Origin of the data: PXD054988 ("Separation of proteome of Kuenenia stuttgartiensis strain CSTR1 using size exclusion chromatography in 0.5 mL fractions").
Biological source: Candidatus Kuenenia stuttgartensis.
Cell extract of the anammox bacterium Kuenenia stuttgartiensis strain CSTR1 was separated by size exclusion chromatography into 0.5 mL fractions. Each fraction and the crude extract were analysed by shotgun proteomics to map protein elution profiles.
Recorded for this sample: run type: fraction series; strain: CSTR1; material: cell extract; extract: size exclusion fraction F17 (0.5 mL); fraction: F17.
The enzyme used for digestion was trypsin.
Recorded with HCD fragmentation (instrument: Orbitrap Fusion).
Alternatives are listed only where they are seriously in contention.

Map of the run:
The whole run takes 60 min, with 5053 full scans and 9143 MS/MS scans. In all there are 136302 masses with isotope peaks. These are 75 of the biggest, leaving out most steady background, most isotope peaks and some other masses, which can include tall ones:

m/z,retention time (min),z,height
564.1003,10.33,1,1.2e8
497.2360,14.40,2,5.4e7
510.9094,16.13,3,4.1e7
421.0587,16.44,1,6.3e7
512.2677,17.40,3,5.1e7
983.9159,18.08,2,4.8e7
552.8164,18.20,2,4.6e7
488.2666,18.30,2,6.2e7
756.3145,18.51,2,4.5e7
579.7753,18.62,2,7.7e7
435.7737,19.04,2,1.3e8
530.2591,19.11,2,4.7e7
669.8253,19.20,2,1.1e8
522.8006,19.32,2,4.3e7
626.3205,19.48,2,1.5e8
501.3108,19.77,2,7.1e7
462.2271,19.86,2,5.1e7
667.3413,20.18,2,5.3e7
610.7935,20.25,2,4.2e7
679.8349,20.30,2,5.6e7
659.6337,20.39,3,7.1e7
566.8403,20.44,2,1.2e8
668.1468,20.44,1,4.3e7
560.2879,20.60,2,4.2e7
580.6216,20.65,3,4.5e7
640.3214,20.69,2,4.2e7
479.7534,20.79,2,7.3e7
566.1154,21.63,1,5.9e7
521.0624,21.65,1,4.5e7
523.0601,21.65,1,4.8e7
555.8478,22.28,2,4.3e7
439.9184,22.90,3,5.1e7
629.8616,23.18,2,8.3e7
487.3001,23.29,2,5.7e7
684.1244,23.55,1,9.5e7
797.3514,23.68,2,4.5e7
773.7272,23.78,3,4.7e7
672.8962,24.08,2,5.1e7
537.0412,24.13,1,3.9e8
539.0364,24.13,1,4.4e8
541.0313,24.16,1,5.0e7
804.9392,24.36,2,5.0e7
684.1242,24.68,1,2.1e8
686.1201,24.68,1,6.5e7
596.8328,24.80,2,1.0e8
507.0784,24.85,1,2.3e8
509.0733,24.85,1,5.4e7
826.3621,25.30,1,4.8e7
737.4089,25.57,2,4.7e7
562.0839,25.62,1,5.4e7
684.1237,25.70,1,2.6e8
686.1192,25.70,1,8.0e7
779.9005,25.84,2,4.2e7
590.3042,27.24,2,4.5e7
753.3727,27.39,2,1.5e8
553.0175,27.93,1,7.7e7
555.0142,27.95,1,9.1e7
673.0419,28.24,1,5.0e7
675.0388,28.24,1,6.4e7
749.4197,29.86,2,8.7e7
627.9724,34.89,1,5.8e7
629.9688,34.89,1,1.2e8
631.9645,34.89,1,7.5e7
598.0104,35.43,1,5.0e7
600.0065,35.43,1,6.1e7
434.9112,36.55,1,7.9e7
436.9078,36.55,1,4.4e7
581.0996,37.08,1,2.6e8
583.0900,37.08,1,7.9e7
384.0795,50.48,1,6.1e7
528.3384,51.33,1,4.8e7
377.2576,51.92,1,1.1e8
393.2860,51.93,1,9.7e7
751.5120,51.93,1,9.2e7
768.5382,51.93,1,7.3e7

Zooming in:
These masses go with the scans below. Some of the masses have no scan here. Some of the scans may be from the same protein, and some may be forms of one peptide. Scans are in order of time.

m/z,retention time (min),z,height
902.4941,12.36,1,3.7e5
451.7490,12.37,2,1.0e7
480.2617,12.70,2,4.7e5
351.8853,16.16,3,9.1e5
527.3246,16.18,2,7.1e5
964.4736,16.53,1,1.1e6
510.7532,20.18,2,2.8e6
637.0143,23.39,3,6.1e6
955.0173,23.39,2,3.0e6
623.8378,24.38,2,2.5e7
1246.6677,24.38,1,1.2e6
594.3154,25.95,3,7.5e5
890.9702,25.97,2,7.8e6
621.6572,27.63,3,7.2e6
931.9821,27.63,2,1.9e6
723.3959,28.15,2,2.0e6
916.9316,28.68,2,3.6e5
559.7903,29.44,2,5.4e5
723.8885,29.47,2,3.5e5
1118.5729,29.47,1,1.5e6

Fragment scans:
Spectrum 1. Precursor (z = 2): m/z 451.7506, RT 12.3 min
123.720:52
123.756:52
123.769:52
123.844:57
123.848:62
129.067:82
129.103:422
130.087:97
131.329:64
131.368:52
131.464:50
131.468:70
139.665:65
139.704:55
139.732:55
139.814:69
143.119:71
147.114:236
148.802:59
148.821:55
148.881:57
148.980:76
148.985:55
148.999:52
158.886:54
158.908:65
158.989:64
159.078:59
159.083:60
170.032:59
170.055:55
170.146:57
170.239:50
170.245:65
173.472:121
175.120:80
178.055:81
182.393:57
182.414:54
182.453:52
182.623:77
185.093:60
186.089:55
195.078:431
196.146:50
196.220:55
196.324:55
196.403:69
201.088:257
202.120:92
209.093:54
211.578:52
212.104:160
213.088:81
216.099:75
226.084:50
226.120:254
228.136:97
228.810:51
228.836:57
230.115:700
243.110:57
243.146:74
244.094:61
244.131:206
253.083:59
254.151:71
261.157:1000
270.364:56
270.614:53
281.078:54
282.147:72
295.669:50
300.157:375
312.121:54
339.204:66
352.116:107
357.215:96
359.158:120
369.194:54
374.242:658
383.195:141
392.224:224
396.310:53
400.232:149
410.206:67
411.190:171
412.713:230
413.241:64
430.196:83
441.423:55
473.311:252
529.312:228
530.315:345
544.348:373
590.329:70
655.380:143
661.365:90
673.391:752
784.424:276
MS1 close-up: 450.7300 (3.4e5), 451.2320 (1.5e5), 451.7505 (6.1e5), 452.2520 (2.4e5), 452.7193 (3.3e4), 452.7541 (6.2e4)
Match: TQEAVINK
ID confidence: 99%
Labelled peaks: [(261.157, "y2"), (673.391, "y6"), (230.115, "b2"), (374.242, "y3"), (129.103, "y1-H2O"), (300.157, "internal EAV"), (544.348, "y5"), (784.424, "y7-NH3"), (201.088, "internal EA"), (473.311, "y4"), (147.114, "y1"), (392.224, "y7-H2O^2"), (244.131, "y2-NH3"), (212.104, "b2-H2O"), (655.380, "y6-H2O"), (359.158, "b3"), (228.136, "internal IN"), (130.087, "y1-NH3"), (357.215, "y3-NH3"), (202.120, "a2"), (430.196, "b4"), (213.088, "b2-NH3"), (243.146, "y2-H2O"), (282.147, "internal EAV-H2O"), (413.241, "internal EAVI")]

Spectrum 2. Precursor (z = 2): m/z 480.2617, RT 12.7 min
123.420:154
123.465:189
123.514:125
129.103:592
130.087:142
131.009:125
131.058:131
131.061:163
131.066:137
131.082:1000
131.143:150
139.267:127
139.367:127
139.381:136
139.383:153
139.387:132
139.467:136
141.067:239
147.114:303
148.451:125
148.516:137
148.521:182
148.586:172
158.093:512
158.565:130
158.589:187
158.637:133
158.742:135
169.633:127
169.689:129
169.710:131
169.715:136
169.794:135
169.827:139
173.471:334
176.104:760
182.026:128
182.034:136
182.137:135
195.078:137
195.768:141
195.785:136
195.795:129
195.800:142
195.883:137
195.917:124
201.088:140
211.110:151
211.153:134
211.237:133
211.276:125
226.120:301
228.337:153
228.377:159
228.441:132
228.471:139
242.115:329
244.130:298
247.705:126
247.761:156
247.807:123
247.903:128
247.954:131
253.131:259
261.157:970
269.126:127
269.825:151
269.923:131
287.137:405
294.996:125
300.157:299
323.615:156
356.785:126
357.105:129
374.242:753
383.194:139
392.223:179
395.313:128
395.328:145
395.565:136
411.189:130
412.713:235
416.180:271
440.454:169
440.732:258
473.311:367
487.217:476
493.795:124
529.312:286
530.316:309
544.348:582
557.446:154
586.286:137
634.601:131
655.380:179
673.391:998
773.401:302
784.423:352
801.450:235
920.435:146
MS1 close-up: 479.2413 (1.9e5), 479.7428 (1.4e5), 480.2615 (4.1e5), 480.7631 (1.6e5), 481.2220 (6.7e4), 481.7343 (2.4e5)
Against scan 1, the neutral mass is about 57.02 Da heavier. Recurring here: that scan's y1, y2, y3, y4, y5 and y6. Moved by the same mass: scan 1's b2 to 287.137, b3 to 416.180, b4 to 487.217.
Match: [Carbamidomethyl]-TQEAVINK
ID confidence: 90%
Labelled peaks: [(131.082, "a1"), (673.391, "y6"), (261.157, "y2"), (374.242, "y3"), (129.103, "y1-H2O"), (544.348, "y5"), (487.217, "b4"), (287.137, "b2"), (473.311, "y4"), (784.423, "y7-NH3"), (147.114, "y1"), (300.157, "internal EAV"), (244.130, "y2-NH3"), (416.180, "b3"), (801.450, "y7"), (392.223, "y7-H2O^2"), (655.380, "y6-H2O"), (130.087, "y1-NH3"), (586.286, "b5"), (269.126, "b2-H2O")]

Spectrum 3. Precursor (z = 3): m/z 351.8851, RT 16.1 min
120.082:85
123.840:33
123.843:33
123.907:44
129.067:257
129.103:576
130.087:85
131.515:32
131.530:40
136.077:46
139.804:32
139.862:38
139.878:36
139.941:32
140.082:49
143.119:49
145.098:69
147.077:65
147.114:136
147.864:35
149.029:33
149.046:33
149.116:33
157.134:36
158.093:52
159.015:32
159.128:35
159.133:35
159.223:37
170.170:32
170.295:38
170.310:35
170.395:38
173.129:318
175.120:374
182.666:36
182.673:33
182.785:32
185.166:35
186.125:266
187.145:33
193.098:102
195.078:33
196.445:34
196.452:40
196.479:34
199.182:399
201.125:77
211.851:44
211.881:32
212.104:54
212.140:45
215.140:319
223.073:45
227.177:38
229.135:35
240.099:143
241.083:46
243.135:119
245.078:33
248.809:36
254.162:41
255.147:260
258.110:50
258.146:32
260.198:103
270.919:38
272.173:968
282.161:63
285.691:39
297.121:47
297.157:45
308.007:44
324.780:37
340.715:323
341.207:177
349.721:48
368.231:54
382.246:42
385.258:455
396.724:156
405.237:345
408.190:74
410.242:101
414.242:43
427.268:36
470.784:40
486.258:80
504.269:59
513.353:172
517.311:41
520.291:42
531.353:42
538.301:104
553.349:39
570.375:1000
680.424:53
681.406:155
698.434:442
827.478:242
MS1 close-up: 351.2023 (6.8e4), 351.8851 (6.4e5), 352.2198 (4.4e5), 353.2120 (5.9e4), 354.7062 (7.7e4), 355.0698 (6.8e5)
Match: LIEQGKIPR
ID confidence: 99%
Labelled peaks: [(570.375, "y5"), (272.173, "y2"), (385.258, "y3"), (698.434, "y6"), (199.182, "a2"), (175.120, "y1"), (405.237, "y7-H2O^2"), (215.140, "internal IE-CO"), (186.125, "internal GK"), (255.147, "y2-NH3"), (827.478, "y7"), (341.207, "y6-NH3^2"), (513.353, "y4"), (681.406, "y6-NH3"), (240.099, "internal EQ-H2O"), (243.135, "internal IE"), (368.231, "y3-NH3"), (158.093, "y1-NH3"), (258.110, "internal EQ"), (349.721, "y6^2"), (414.242, "y7^2"), (254.162, "y2-H2O"), (470.784, "y8^2"), (553.349, "y5-NH3"), (285.691, "y5^2"), (227.177, "b2"), (427.268, "internal QGKI")]

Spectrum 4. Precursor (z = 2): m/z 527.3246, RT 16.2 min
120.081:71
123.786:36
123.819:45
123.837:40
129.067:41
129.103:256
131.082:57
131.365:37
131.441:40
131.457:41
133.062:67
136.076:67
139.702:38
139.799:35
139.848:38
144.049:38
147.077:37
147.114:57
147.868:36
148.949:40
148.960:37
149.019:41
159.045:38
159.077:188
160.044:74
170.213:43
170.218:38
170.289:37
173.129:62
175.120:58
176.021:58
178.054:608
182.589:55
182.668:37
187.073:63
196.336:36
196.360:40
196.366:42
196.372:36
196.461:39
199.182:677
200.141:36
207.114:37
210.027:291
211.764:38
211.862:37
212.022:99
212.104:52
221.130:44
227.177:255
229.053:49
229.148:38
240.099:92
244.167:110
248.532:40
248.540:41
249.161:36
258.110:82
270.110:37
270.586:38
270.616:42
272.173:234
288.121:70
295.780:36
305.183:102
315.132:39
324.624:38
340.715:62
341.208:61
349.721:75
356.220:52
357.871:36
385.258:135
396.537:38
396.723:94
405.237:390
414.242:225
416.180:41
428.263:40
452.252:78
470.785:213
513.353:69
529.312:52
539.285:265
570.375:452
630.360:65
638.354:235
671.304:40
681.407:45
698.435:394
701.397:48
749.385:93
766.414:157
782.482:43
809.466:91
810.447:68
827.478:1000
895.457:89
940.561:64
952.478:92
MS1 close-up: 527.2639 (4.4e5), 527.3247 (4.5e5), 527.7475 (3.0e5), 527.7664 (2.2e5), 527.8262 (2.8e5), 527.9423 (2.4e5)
The same neutral mass as scan 3, at another charge and at about the same time. The peaks in common include scan 3's y3, y4, y5, y6, y6^2, y7, y7^2 and y8^2.
Match: LIEQGKIPR
ID confidence: 99%
Labelled peaks: [(827.478, "y7"), (199.182, "a2"), (570.375, "y5"), (698.435, "y6"), (405.237, "y7-H2O^2"), (227.177, "b2"), (272.173, "y2"), (414.242, "y7^2"), (470.785, "y8^2"), (385.258, "y3"), (240.099, "internal EQ-H2O"), (809.466, "y7-H2O"), (258.110, "internal EQ"), (349.721, "y6^2"), (513.353, "y4"), (810.447, "y7-NH3"), (940.561, "y8"), (341.208, "y6-NH3^2"), (175.120, "y1"), (356.220, "b3"), (681.407, "y6-NH3"), (782.482, "b7"), (315.132, "internal EQG")]

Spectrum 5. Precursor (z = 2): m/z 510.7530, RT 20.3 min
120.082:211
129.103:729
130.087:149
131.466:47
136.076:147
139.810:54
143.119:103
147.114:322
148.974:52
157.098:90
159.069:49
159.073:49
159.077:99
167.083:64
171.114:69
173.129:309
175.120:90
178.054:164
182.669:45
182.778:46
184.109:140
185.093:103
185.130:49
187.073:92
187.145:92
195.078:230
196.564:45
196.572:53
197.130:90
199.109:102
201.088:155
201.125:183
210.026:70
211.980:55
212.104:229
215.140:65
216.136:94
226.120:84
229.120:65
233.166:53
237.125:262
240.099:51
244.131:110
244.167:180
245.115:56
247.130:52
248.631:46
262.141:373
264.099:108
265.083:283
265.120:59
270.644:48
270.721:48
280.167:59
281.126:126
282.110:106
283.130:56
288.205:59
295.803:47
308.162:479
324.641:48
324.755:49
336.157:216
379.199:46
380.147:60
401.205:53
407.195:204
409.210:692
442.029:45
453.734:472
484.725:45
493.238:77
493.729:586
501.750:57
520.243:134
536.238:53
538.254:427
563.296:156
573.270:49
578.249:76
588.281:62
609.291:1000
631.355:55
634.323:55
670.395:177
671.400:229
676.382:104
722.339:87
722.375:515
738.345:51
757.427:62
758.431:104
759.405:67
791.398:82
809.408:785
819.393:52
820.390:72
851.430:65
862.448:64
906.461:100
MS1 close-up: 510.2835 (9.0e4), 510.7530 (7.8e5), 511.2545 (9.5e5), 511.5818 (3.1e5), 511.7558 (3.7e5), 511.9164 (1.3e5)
Match: NPSLAEFDK
ID confidence: 99%
Labelled peaks: [(609.291, "y5"), (809.408, "y7"), (129.103, "y1-H2O"), (409.210, "y3"), (722.375, "y6"), (453.734, "y8^2"), (538.254, "y4"), (262.141, "y2"), (147.114, "y1"), (173.129, "internal SL-CO"), (195.078, "b2-NH3"), (212.104, "b2"), (120.082, "F immonium"), (201.125, "internal SL"), (201.088, "internal AE"), (130.087, "y1-NH3"), (184.109, "a2"), (520.243, "y4-H2O"), (281.126, "b3-H2O"), (244.131, "y2-H2O"), (282.110, "b3-NH3"), (185.093, "internal PS"), (906.461, "y8"), (157.098, "internal PS-CO"), (791.398, "y7-H2O"), (167.083, "internal PS-H2O"), (501.750, "parent-H2O^2"), (245.115, "y2-NH3"), (401.205, "internal SLAE"), (185.130, "internal LA")]

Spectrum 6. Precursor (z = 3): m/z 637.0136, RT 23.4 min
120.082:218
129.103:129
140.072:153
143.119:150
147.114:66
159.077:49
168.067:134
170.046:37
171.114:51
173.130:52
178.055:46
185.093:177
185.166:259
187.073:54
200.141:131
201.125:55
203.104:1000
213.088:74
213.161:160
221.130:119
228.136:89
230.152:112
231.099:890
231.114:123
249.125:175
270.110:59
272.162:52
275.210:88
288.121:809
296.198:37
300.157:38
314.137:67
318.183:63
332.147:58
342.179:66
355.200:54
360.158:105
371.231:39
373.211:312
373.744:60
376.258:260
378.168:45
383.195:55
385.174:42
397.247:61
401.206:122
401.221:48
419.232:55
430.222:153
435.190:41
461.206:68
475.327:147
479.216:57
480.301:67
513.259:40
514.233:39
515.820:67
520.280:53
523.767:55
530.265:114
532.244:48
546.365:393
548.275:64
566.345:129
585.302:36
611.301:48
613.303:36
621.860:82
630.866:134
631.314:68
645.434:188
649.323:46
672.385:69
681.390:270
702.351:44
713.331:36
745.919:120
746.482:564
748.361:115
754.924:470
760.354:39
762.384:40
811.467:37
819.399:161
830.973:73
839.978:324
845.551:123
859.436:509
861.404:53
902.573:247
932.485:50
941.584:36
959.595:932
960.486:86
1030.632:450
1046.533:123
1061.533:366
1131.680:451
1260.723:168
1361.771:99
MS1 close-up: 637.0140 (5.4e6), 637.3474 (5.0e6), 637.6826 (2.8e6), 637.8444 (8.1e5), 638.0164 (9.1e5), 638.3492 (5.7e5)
Match: TEGIFTETAGGVTVAVTKK
ID confidence: 99%
Labelled peaks: [(203.104, "a2"), (959.595, "y10"), (231.099, "b2"), (288.121, "b3"), (746.482, "y7"), (754.924, "y15^2"), (1131.680, "y12"), (1030.632, "y11"), (546.365, "y5"), (839.978, "y17^2"), (373.211, "a4"), (681.390, "y14^2"), (376.258, "y3"), (902.573, "y9"), (120.082, "F immonium"), (645.434, "y6"), (249.125, "internal FT"), (1260.723, "y13"), (143.119, "internal GI-CO"), (475.327, "y4"), (630.866, "y13^2"), (129.103, "y1-H2O"), (566.345, "y12^2"), (231.114, "internal FT-H2O"), (845.551, "y8"), (401.206, "b4"), (745.919, "y15-H2O^2"), (221.130, "internal FT-CO"), (530.265, "b5-H2O"), (230.152, "internal TK"), (360.158, "internal FTE-H2O"), (1361.771, "y14"), (275.210, "y2"), (621.860, "y13-H2O^2"), (213.088, "b2-H2O"), (830.973, "y17-H2O^2"), (672.385, "y14-H2O^2"), (631.314, "b6-H2O"), (314.137, "internal TET-H2O"), (480.301, "y10^2"), (515.820, "y11^2"), (147.114, "y1"), (548.275, "b5"), (318.183, "internal GIF"), (373.744, "y7^2"), (270.110, "b3-H2O"), (332.147, "internal TET"), (479.216, "internal FTET"), (383.195, "b4-H2O"), (419.232, "internal GIFT"), (201.125, "internal VT"), (187.073, "internal EG"), (861.404, "b8-H2O"), (520.280, "a5"), (173.130, "internal VT-CO"), (272.162, "internal TVA"), (171.114, "internal GI"), (159.077, "internal EG-CO"), (649.323, "b6"), (378.168, "internal FTE"), (371.231, "internal VTVA"), (760.354, "b7-H2O"), (300.157, "internal EGI"), (811.467, "y16^2"), (941.584, "y10-H2O")]

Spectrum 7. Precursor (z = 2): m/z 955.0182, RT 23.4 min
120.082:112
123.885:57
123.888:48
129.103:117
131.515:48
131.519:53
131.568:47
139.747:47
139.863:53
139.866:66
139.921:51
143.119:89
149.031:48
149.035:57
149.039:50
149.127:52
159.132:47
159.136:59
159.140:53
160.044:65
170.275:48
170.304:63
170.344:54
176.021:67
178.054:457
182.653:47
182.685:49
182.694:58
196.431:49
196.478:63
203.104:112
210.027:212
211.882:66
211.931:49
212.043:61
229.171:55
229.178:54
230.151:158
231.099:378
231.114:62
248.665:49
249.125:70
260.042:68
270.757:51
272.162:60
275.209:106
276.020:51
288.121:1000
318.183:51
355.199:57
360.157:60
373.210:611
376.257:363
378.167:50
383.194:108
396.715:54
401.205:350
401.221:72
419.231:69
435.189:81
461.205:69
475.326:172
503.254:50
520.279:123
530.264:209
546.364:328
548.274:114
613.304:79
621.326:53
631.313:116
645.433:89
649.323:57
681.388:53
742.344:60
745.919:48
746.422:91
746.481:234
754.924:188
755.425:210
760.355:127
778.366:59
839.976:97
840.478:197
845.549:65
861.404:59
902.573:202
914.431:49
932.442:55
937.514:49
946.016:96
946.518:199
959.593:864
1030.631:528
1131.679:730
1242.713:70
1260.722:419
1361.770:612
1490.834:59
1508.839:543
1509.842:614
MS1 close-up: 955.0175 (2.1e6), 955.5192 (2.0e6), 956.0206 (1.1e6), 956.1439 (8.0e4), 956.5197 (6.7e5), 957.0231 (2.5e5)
The same neutral mass as scan 6, in a different charge state and at about the same time. Shared peaks include scan 6's y10, y11, y12, y13, y14, y14^2, y15^2 and y17^2.
Match: TEGIFTETAGGVTVAVTKK
ID confidence: 99%
Labelled peaks: [(288.121, "b3"), (959.593, "y10"), (1131.679, "y12"), (1509.842, "y15 M+1"), (1361.770, "y14"), (373.210, "a4"), (1508.839, "y15"), (1030.631, "y11"), (1260.722, "y13"), (231.099, "b2"), (376.257, "y3"), (401.205, "b4"), (546.364, "y5"), (746.481, "y7"), (755.425, "y15^2 M+1"), (530.264, "b5-H2O"), (902.573, "y9"), (946.518, "parent-H2O^2 M+1"), (754.924, "y15^2"), (475.326, "y4"), (230.151, "internal TK"), (760.355, "b7-H2O"), (520.279, "a5"), (129.103, "y1-H2O"), (631.313, "b6-H2O"), (548.274, "b5"), (120.082, "F immonium"), (203.104, "a2"), (383.194, "b4-H2O"), (275.209, "y2"), (839.976, "y17^2"), (946.016, "parent-H2O^2"), (645.433, "y6"), (1242.713, "y13-H2O"), (249.125, "internal FT"), (419.231, "internal GIFT"), (845.549, "y8"), (231.114, "internal FT-H2O"), (272.162, "internal TVA"), (360.157, "internal FTE-H2O"), (778.366, "b7"), (1490.834, "y15-H2O"), (861.404, "b8-H2O"), (649.323, "b6"), (932.442, "b9-H2O"), (621.326, "a6"), (681.388, "y14^2"), (318.183, "internal GIF"), (378.167, "internal FTE"), (745.919, "y15-H2O^2")]

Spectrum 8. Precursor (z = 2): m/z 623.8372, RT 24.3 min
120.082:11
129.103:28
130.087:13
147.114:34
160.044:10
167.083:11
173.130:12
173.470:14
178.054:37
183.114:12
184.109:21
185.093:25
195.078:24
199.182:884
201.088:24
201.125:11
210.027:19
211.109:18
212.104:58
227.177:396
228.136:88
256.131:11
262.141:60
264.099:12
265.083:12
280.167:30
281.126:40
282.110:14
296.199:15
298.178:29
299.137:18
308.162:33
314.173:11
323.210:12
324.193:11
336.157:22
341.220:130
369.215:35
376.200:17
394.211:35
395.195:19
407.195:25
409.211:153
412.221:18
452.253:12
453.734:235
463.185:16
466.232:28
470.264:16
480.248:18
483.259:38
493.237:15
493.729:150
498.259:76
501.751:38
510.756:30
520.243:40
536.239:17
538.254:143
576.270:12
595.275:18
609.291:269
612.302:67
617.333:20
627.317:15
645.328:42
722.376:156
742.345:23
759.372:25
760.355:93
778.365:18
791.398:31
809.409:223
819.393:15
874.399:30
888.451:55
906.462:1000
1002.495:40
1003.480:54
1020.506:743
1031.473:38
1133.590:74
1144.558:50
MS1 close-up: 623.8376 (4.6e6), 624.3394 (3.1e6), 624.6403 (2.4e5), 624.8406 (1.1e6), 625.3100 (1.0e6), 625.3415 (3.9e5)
Compared with scan 5, this peptide measures about 226.17 Da heavier. Recurring here: that scan's y2, y3, y4, y5, y6, y7, y8 and y8^2.
Match: IINPSLAEFDK
ID confidence: 99%
Labelled peaks: [(906.462, "y8"), (199.182, "a2"), (1020.506, "y9"), (227.177, "b2"), (609.291, "y5"), (453.734, "y8^2"), (809.409, "y7"), (722.376, "y6"), (409.211, "y3"), (538.254, "y4"), (341.220, "b3"), (228.136, "internal IN"), (498.259, "internal PSLAE"), (1133.590, "y10"), (262.141, "y2"), (212.104, "internal NP"), (888.451, "y8-H2O"), (1003.480, "y9-NH3"), (645.328, "internal PSLAEF"), (1002.495, "y9-H2O"), (281.126, "internal NPS-H2O"), (520.243, "y4-H2O"), (501.751, "y9-H2O^2"), (369.215, "internal PSLA"), (147.114, "y1"), (791.398, "y7-H2O"), (510.756, "y9^2"), (280.167, "internal PSL-H2O"), (298.178, "internal PSL"), (129.103, "y1-H2O"), (185.093, "internal PS"), (201.088, "internal AE"), (184.109, "internal NP-CO"), (412.221, "internal INPS"), (299.137, "internal NPS"), (463.185, "internal AEFD"), (130.087, "y1-NH3"), (183.114, "internal SL-H2O"), (173.130, "internal SL-CO"), (323.210, "b3-H2O"), (167.083, "internal PS-H2O"), (201.125, "internal SL"), (120.082, "F immonium"), (324.193, "b3-NH3"), (314.173, "internal LAE")]

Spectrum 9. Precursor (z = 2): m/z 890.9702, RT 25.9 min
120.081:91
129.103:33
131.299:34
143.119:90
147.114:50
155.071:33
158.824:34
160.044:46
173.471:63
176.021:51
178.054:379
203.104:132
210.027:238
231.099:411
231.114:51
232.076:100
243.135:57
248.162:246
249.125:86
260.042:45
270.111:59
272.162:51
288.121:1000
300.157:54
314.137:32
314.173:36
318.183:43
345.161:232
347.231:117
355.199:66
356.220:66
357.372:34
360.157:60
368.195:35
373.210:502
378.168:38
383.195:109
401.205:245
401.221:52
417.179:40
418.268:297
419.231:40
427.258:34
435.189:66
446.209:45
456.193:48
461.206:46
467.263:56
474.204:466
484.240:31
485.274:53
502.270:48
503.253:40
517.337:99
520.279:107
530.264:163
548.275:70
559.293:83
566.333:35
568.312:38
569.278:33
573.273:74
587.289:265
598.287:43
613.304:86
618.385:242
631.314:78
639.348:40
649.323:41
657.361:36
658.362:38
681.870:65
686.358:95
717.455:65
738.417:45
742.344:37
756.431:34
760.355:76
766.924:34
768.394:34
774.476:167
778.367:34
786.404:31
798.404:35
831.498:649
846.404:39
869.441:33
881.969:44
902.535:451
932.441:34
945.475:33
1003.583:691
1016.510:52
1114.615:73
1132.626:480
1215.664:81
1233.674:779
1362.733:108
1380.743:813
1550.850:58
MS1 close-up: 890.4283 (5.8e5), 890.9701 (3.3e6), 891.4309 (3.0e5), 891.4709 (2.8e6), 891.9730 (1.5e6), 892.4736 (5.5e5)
Against scan 6, the neutral mass is about 128.09 Da lighter. Shared peaks include that scan's b2, b3, b4, b5, b6 and y1. Moved by the same mass: scan 6's y3 to 248.162 (y2 here), y4 to 347.231 (y3 here), y5 to 418.268 (y4 here), y6 to 517.337 (y5 here), y7 to 618.385 (y6 here).
Match: TEGIFTETAGGVTVAVTK
ID confidence: 99%
Labelled peaks: [(288.121, "b3"), (1380.743, "y14"), (1233.674, "y13"), (1003.583, "y11"), (831.498, "y9"), (373.210, "a4"), (1132.626, "y12"), (902.535, "y10"), (231.099, "b2"), (418.268, "y4"), (248.162, "y2"), (401.205, "b4"), (618.385, "y6"), (774.476, "y8"), (530.264, "b5-H2O"), (203.104, "a2"), (347.231, "y3"), (383.195, "b4-H2O"), (1362.733, "y14-H2O"), (520.279, "a5"), (517.337, "y5"), (120.081, "F immonium"), (249.125, "internal FT"), (1215.664, "y13-H2O"), (631.314, "b6-H2O"), (760.355, "b7-H2O"), (1114.615, "y12-H2O"), (548.275, "b5"), (681.870, "y14-H2O^2"), (717.455, "y7"), (360.157, "internal FTE-H2O"), (270.111, "b3-H2O"), (1550.850, "y16"), (300.157, "internal EGI"), (231.114, "internal FT-H2O"), (272.162, "internal TVA"), (147.114, "y1"), (738.417, "y15-H2O^2"), (881.969, "parent-H2O^2"), (318.183, "internal GIF"), (649.323, "b6"), (419.231, "internal GIFT"), (378.168, "internal FTE"), (778.367, "b7"), (932.441, "b9-H2O"), (766.924, "y16-H2O^2"), (129.103, "y1-H2O")]

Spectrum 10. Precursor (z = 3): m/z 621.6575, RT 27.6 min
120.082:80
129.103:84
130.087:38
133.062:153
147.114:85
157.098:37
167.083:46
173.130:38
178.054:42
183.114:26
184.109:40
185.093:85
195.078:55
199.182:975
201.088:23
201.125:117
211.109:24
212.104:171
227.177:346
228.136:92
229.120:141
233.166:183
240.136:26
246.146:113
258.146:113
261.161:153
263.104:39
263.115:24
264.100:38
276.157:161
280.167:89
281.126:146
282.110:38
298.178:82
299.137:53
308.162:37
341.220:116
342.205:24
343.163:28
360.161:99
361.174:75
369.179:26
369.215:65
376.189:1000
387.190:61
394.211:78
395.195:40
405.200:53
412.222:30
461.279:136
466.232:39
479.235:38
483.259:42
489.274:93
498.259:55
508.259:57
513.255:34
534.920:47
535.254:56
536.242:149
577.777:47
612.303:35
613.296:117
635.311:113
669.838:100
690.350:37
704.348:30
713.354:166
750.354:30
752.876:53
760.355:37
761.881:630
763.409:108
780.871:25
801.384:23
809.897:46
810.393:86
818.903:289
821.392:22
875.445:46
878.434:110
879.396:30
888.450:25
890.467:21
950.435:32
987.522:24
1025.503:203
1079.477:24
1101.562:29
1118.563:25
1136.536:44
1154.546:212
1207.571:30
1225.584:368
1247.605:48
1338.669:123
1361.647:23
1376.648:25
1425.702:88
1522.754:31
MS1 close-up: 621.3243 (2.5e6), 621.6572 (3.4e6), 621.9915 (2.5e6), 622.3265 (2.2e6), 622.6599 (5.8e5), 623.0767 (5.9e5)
Relative to scan 8, the neutral mass is about 616.29 Da heavier. Recurring here: that scan's b2, b3 and y1. Moved by the same mass: that scan's y2 to 878.434 (y7 here), y3 to 1025.503 (y8 here), y4 to 1154.546 (y9 here), y5 to 1225.584 (y10 here), y6 to 1338.669 (y11 here).
Match: IINPSLAEFDKVMEEK
ID confidence: 99%
Labelled peaks: [(199.182, "a2"), (761.881, "y13^2"), (1225.584, "y10"), (227.177, "b2"), (818.903, "y14^2"), (1154.546, "y9"), (1025.503, "y8"), (212.104, "internal NP"), (713.354, "y12^2"), (276.157, "y2"), (536.242, "y4"), (281.126, "internal NPS-H2O"), (1338.669, "y11"), (201.125, "internal SL"), (613.296, "y10^2"), (341.220, "b3"), (258.146, "y2-H2O"), (635.311, "y5"), (878.434, "y7"), (763.409, "y6"), (669.838, "y11^2"), (360.161, "internal VME"), (228.136, "internal IN"), (280.167, "internal PSL-H2O"), (1425.702, "y12"), (810.393, "y14-NH3^2"), (147.114, "y1"), (185.093, "internal PS"), (129.103, "y1-H2O"), (298.178, "internal PSL"), (120.082, "F immonium"), (369.215, "internal PSLA"), (387.190, "y3-H2O"), (508.259, "y13^3"), (498.259, "internal PSLAE"), (405.200, "y3"), (299.137, "internal NPS"), (752.876, "y13-H2O^2"), (577.777, "y9^2"), (809.897, "y14-H2O^2"), (167.083, "internal PS-H2O"), (875.445, "y15^2"), (1136.536, "y9-H2O"), (184.109, "internal NP-CO"), (263.104, "internal FD"), (130.087, "y1-NH3"), (173.130, "internal SL-CO"), (157.098, "internal PS-CO"), (513.255, "y8^2"), (1522.754, "y13"), (704.348, "y12-H2O^2"), (1207.571, "y10-H2O"), (412.222, "internal INPS"), (183.114, "internal SL-H2O"), (201.088, "internal AE")]

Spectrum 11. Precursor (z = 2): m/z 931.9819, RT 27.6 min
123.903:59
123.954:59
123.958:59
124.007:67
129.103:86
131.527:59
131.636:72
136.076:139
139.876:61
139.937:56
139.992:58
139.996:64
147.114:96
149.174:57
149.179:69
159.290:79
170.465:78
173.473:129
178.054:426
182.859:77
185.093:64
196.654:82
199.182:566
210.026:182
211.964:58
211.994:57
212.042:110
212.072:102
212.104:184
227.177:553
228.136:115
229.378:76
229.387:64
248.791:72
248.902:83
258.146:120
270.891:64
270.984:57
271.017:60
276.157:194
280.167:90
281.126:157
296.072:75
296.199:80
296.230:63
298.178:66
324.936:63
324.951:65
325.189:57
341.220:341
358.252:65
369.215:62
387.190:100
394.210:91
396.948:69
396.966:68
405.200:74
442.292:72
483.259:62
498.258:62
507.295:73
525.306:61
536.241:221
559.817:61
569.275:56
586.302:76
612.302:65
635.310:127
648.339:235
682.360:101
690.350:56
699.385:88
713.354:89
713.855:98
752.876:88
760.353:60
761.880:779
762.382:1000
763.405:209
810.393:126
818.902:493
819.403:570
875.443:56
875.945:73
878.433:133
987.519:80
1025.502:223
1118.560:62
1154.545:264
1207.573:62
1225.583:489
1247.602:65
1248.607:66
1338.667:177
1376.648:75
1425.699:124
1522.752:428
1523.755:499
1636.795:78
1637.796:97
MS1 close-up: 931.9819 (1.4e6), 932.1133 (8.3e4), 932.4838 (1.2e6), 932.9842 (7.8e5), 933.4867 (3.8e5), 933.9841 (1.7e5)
The same neutral mass as scan 10, in a different charge state and at about the same time. Recurring here: that scan's y10, y11, y12, y12^2, y13, y13^2, y14^2 and y15^2.
Match: IINPSLAEFDKVMEEK
ID confidence: 99%
Labelled peaks: [(762.382, "y13^2 M+1"), (761.880, "y13^2"), (819.403, "y14^2 M+1"), (199.182, "a2"), (227.177, "b2"), (1523.755, "y13 M+1"), (818.902, "y14^2"), (1225.583, "y10"), (1522.752, "y13"), (341.220, "b3"), (1154.545, "y9"), (1025.502, "y8"), (536.241, "y4"), (763.405, "y6"), (276.157, "y2"), (212.104, "internal NP"), (1338.667, "y11"), (878.433, "y7"), (635.310, "y5"), (810.393, "y14-NH3^2"), (1425.699, "y12"), (258.146, "y2-H2O"), (228.136, "internal IN"), (387.190, "y3-H2O"), (713.855, "y12^2 M+1"), (1637.796, "y14 M+1"), (147.114, "y1"), (280.167, "internal PSL-H2O"), (713.354, "y12^2"), (752.876, "y13-H2O^2"), (129.103, "y1-H2O"), (1636.795, "y14"), (405.200, "y3"), (875.945, "y15^2 M+1"), (507.295, "b5-H2O"), (298.178, "internal PSL"), (185.093, "internal PS"), (369.215, "internal PSLA"), (1207.573, "y10-H2O"), (498.258, "internal PSLAE"), (525.306, "b5"), (325.189, "internal INP"), (875.443, "y15^2")]

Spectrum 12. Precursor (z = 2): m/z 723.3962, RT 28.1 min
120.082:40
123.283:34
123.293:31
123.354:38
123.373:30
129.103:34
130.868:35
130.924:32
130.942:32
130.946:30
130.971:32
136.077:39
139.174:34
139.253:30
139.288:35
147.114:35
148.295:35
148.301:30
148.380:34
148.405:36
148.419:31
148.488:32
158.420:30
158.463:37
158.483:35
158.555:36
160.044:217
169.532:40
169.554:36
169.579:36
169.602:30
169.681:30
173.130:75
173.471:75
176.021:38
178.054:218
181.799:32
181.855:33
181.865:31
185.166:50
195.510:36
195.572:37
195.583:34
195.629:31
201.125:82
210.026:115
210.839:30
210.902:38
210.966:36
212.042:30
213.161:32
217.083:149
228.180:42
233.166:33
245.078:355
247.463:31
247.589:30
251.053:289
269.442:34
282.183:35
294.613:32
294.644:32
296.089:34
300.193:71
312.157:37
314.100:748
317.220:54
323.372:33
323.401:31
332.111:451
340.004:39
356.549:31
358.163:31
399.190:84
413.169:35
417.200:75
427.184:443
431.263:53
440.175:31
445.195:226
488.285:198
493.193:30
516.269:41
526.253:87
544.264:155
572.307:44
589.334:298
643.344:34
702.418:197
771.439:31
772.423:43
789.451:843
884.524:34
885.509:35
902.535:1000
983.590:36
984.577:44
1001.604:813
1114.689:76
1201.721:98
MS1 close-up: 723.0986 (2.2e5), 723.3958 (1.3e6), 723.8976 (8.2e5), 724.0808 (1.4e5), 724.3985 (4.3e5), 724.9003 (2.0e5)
Match: DESIVISITGNGLK
ID confidence: 99%
Labelled peaks: [(902.535, "y9"), (789.451, "y8"), (1001.604, "y10"), (314.100, "b3-H2O"), (332.111, "b3"), (427.184, "b4-H2O"), (245.078, "b2"), (589.334, "y6"), (445.195, "b4"), (488.285, "y5"), (702.418, "y7"), (544.264, "b5"), (217.083, "a2"), (1201.721, "y12"), (526.253, "b5-H2O"), (201.125, "internal SI"), (1114.689, "y11"), (173.130, "internal SI-CO"), (417.200, "a4"), (300.193, "y3-NH3"), (317.220, "y3"), (431.263, "y4"), (185.166, "internal IV-CO"), (572.307, "y6-NH3"), (984.577, "y10-NH3"), (772.423, "y8-NH3"), (516.269, "a5"), (983.590, "y10-H2O"), (885.509, "y9-NH3"), (147.114, "y1"), (884.524, "y9-H2O"), (129.103, "y1-H2O"), (213.161, "internal IV"), (771.439, "y8-H2O")]

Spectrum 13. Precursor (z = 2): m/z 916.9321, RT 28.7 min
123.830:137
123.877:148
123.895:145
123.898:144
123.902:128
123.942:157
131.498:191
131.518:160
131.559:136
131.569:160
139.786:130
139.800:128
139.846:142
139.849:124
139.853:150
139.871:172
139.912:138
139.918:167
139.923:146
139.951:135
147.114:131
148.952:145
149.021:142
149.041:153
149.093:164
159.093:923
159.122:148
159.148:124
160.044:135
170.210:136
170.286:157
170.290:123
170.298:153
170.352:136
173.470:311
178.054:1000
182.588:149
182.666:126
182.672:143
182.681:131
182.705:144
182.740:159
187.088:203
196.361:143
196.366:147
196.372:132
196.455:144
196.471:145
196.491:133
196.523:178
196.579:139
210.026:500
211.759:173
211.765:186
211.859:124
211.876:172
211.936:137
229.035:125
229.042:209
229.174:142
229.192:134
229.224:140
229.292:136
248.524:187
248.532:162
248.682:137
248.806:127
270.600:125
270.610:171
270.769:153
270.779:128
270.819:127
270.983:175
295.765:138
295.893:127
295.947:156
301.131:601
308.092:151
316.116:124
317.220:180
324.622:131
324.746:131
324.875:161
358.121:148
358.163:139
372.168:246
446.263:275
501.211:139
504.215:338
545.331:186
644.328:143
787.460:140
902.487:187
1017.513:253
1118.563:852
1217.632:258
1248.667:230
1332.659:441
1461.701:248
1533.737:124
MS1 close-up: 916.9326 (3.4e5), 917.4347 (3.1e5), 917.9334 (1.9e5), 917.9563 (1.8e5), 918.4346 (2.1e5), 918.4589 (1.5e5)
Match: GGWAEDVTDDELVEGIK
ID confidence: 99%
Labelled peaks: [(159.093, "W immonium"), (1118.563, "y10"), (301.131, "b3"), (1332.659, "y12"), (446.263, "y4"), (1217.632, "y11"), (1017.513, "y9"), (1461.701, "y13"), (372.168, "b4"), (902.487, "y8"), (545.331, "y5"), (317.220, "y3"), (787.460, "y7"), (501.211, "b5"), (358.163, "internal DEL"), (147.114, "y1"), (316.116, "internal AED")]

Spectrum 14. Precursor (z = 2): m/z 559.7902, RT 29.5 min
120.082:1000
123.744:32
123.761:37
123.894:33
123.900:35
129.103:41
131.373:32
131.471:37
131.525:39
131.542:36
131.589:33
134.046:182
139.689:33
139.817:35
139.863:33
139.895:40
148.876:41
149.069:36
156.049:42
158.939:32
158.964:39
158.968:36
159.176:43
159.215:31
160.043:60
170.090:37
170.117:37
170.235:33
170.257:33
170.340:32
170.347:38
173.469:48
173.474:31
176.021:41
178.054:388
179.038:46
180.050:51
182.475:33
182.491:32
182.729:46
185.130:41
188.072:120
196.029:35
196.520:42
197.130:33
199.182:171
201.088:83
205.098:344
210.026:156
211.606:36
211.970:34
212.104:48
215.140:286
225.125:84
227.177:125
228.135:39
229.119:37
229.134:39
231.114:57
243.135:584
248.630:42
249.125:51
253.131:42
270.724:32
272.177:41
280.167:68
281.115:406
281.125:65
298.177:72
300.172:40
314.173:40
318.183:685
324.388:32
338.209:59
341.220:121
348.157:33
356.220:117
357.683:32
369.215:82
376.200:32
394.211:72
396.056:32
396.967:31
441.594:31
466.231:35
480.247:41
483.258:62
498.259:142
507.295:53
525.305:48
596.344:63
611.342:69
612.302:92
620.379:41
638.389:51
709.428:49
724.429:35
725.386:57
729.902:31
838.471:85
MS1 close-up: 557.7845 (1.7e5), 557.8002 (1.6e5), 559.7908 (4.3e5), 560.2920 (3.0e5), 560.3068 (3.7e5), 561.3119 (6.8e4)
Relative to scan 8, this peptide measures about 128.09 Da lighter. Recurring here: scan 8's b2 and b3. Shifted by that mass: that scan's y2 to 134.046 (y1 here), y3 to 281.115 (y2 here).
Match: IINPSLAEFD
ID confidence: 99%
Labelled peaks: [(120.082, "F immonium"), (281.115, "y2"), (134.046, "y1"), (199.182, "a2"), (498.259, "internal PSLAE"), (227.177, "b2"), (341.220, "b3"), (838.471, "b8"), (369.215, "internal PSLA"), (298.177, "internal PSL"), (280.167, "internal PSL-H2O"), (507.295, "b5-H2O"), (638.389, "b6"), (709.428, "b7"), (525.305, "b5"), (620.379, "b6-H2O"), (314.173, "internal LAE"), (348.157, "internal AEF")]

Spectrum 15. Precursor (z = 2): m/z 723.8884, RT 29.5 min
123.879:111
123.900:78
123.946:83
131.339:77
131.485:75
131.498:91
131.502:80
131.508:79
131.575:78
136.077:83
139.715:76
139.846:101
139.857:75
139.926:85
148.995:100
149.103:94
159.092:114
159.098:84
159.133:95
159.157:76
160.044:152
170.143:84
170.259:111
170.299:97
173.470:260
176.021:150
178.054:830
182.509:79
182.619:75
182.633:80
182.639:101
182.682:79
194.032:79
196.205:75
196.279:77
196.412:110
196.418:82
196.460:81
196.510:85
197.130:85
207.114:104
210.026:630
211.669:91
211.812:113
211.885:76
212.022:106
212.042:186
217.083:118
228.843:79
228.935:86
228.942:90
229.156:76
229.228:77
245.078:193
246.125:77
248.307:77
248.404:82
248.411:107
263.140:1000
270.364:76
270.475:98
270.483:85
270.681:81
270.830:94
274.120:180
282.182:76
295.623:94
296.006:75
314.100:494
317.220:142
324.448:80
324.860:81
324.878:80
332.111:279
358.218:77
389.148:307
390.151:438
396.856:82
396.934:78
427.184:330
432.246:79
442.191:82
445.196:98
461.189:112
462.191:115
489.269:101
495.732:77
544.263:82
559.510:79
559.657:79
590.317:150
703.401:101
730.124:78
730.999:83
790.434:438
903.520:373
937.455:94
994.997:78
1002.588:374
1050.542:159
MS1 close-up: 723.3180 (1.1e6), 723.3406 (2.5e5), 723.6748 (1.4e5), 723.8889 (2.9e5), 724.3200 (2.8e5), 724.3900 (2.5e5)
Relative to scan 12, the neutral mass is about 0.98 Da heavier. Shared peaks include scan 12's b2, b3, b4, b5 and y3. Shifted by that mass: that scan's y4 to 432.246, y5 to 489.269, y6 to 590.317, y7 to 703.401, y8 to 790.434.
Match: DESIVISITGN[Deamidated]GLK
ID confidence: 99%
Labelled peaks: [(314.100, "b3-H2O"), (790.434, "y8"), (1002.588, "y10"), (903.520, "y9"), (427.184, "b4-H2O"), (332.111, "b3"), (245.078, "b2"), (590.317, "y6"), (317.220, "y3"), (217.083, "a2"), (489.269, "y5"), (703.401, "y7"), (445.196, "b4"), (544.263, "b5"), (432.246, "y4")]

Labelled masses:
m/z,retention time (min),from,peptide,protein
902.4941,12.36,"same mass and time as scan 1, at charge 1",TQEAVINK,thrC
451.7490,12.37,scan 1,TQEAVINK,thrC
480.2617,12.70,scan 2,[Carbamidomethyl]-TQEAVINK,thrC
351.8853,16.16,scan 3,LIEQGKIPR,thrC
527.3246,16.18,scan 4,LIEQGKIPR,thrC
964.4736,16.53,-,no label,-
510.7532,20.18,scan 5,NPSLAEFDK,thrC
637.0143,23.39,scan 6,TEGIFTETAGGVTVAVTKK,thrC
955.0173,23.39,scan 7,TEGIFTETAGGVTVAVTKK,thrC
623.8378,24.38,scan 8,IINPSLAEFDK,thrC
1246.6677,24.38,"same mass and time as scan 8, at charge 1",IINPSLAEFDK,thrC
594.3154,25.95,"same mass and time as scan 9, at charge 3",TEGIFTETAGGVTVAVTK,thrC
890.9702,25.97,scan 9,TEGIFTETAGGVTVAVTK,thrC
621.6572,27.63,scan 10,IINPSLAEFDKVMEEK,thrC
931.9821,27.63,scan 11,IINPSLAEFDKVMEEK,thrC
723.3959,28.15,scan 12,DESIVISITGNGLK,thrC
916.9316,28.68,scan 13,GGWAEDVTDDELVEGIK,thrC
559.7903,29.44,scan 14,IINPSLAEFD,thrC
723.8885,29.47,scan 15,DESIVISITGN[Deamidated]GLK,thrC
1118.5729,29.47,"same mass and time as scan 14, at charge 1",IINPSLAEFD,thrC

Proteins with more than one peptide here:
- Scans 1, 2, 3, 4, 5, 6, 7, 8, 9, 10, 11, 12, 13, 14 and 15: 10 peptides of Threonine synthase (thrC, Q1PUL7, Kuenenia stuttgartiensis). These scans cover residues 326-342, 347-396 and 402-417 of its 422 residues.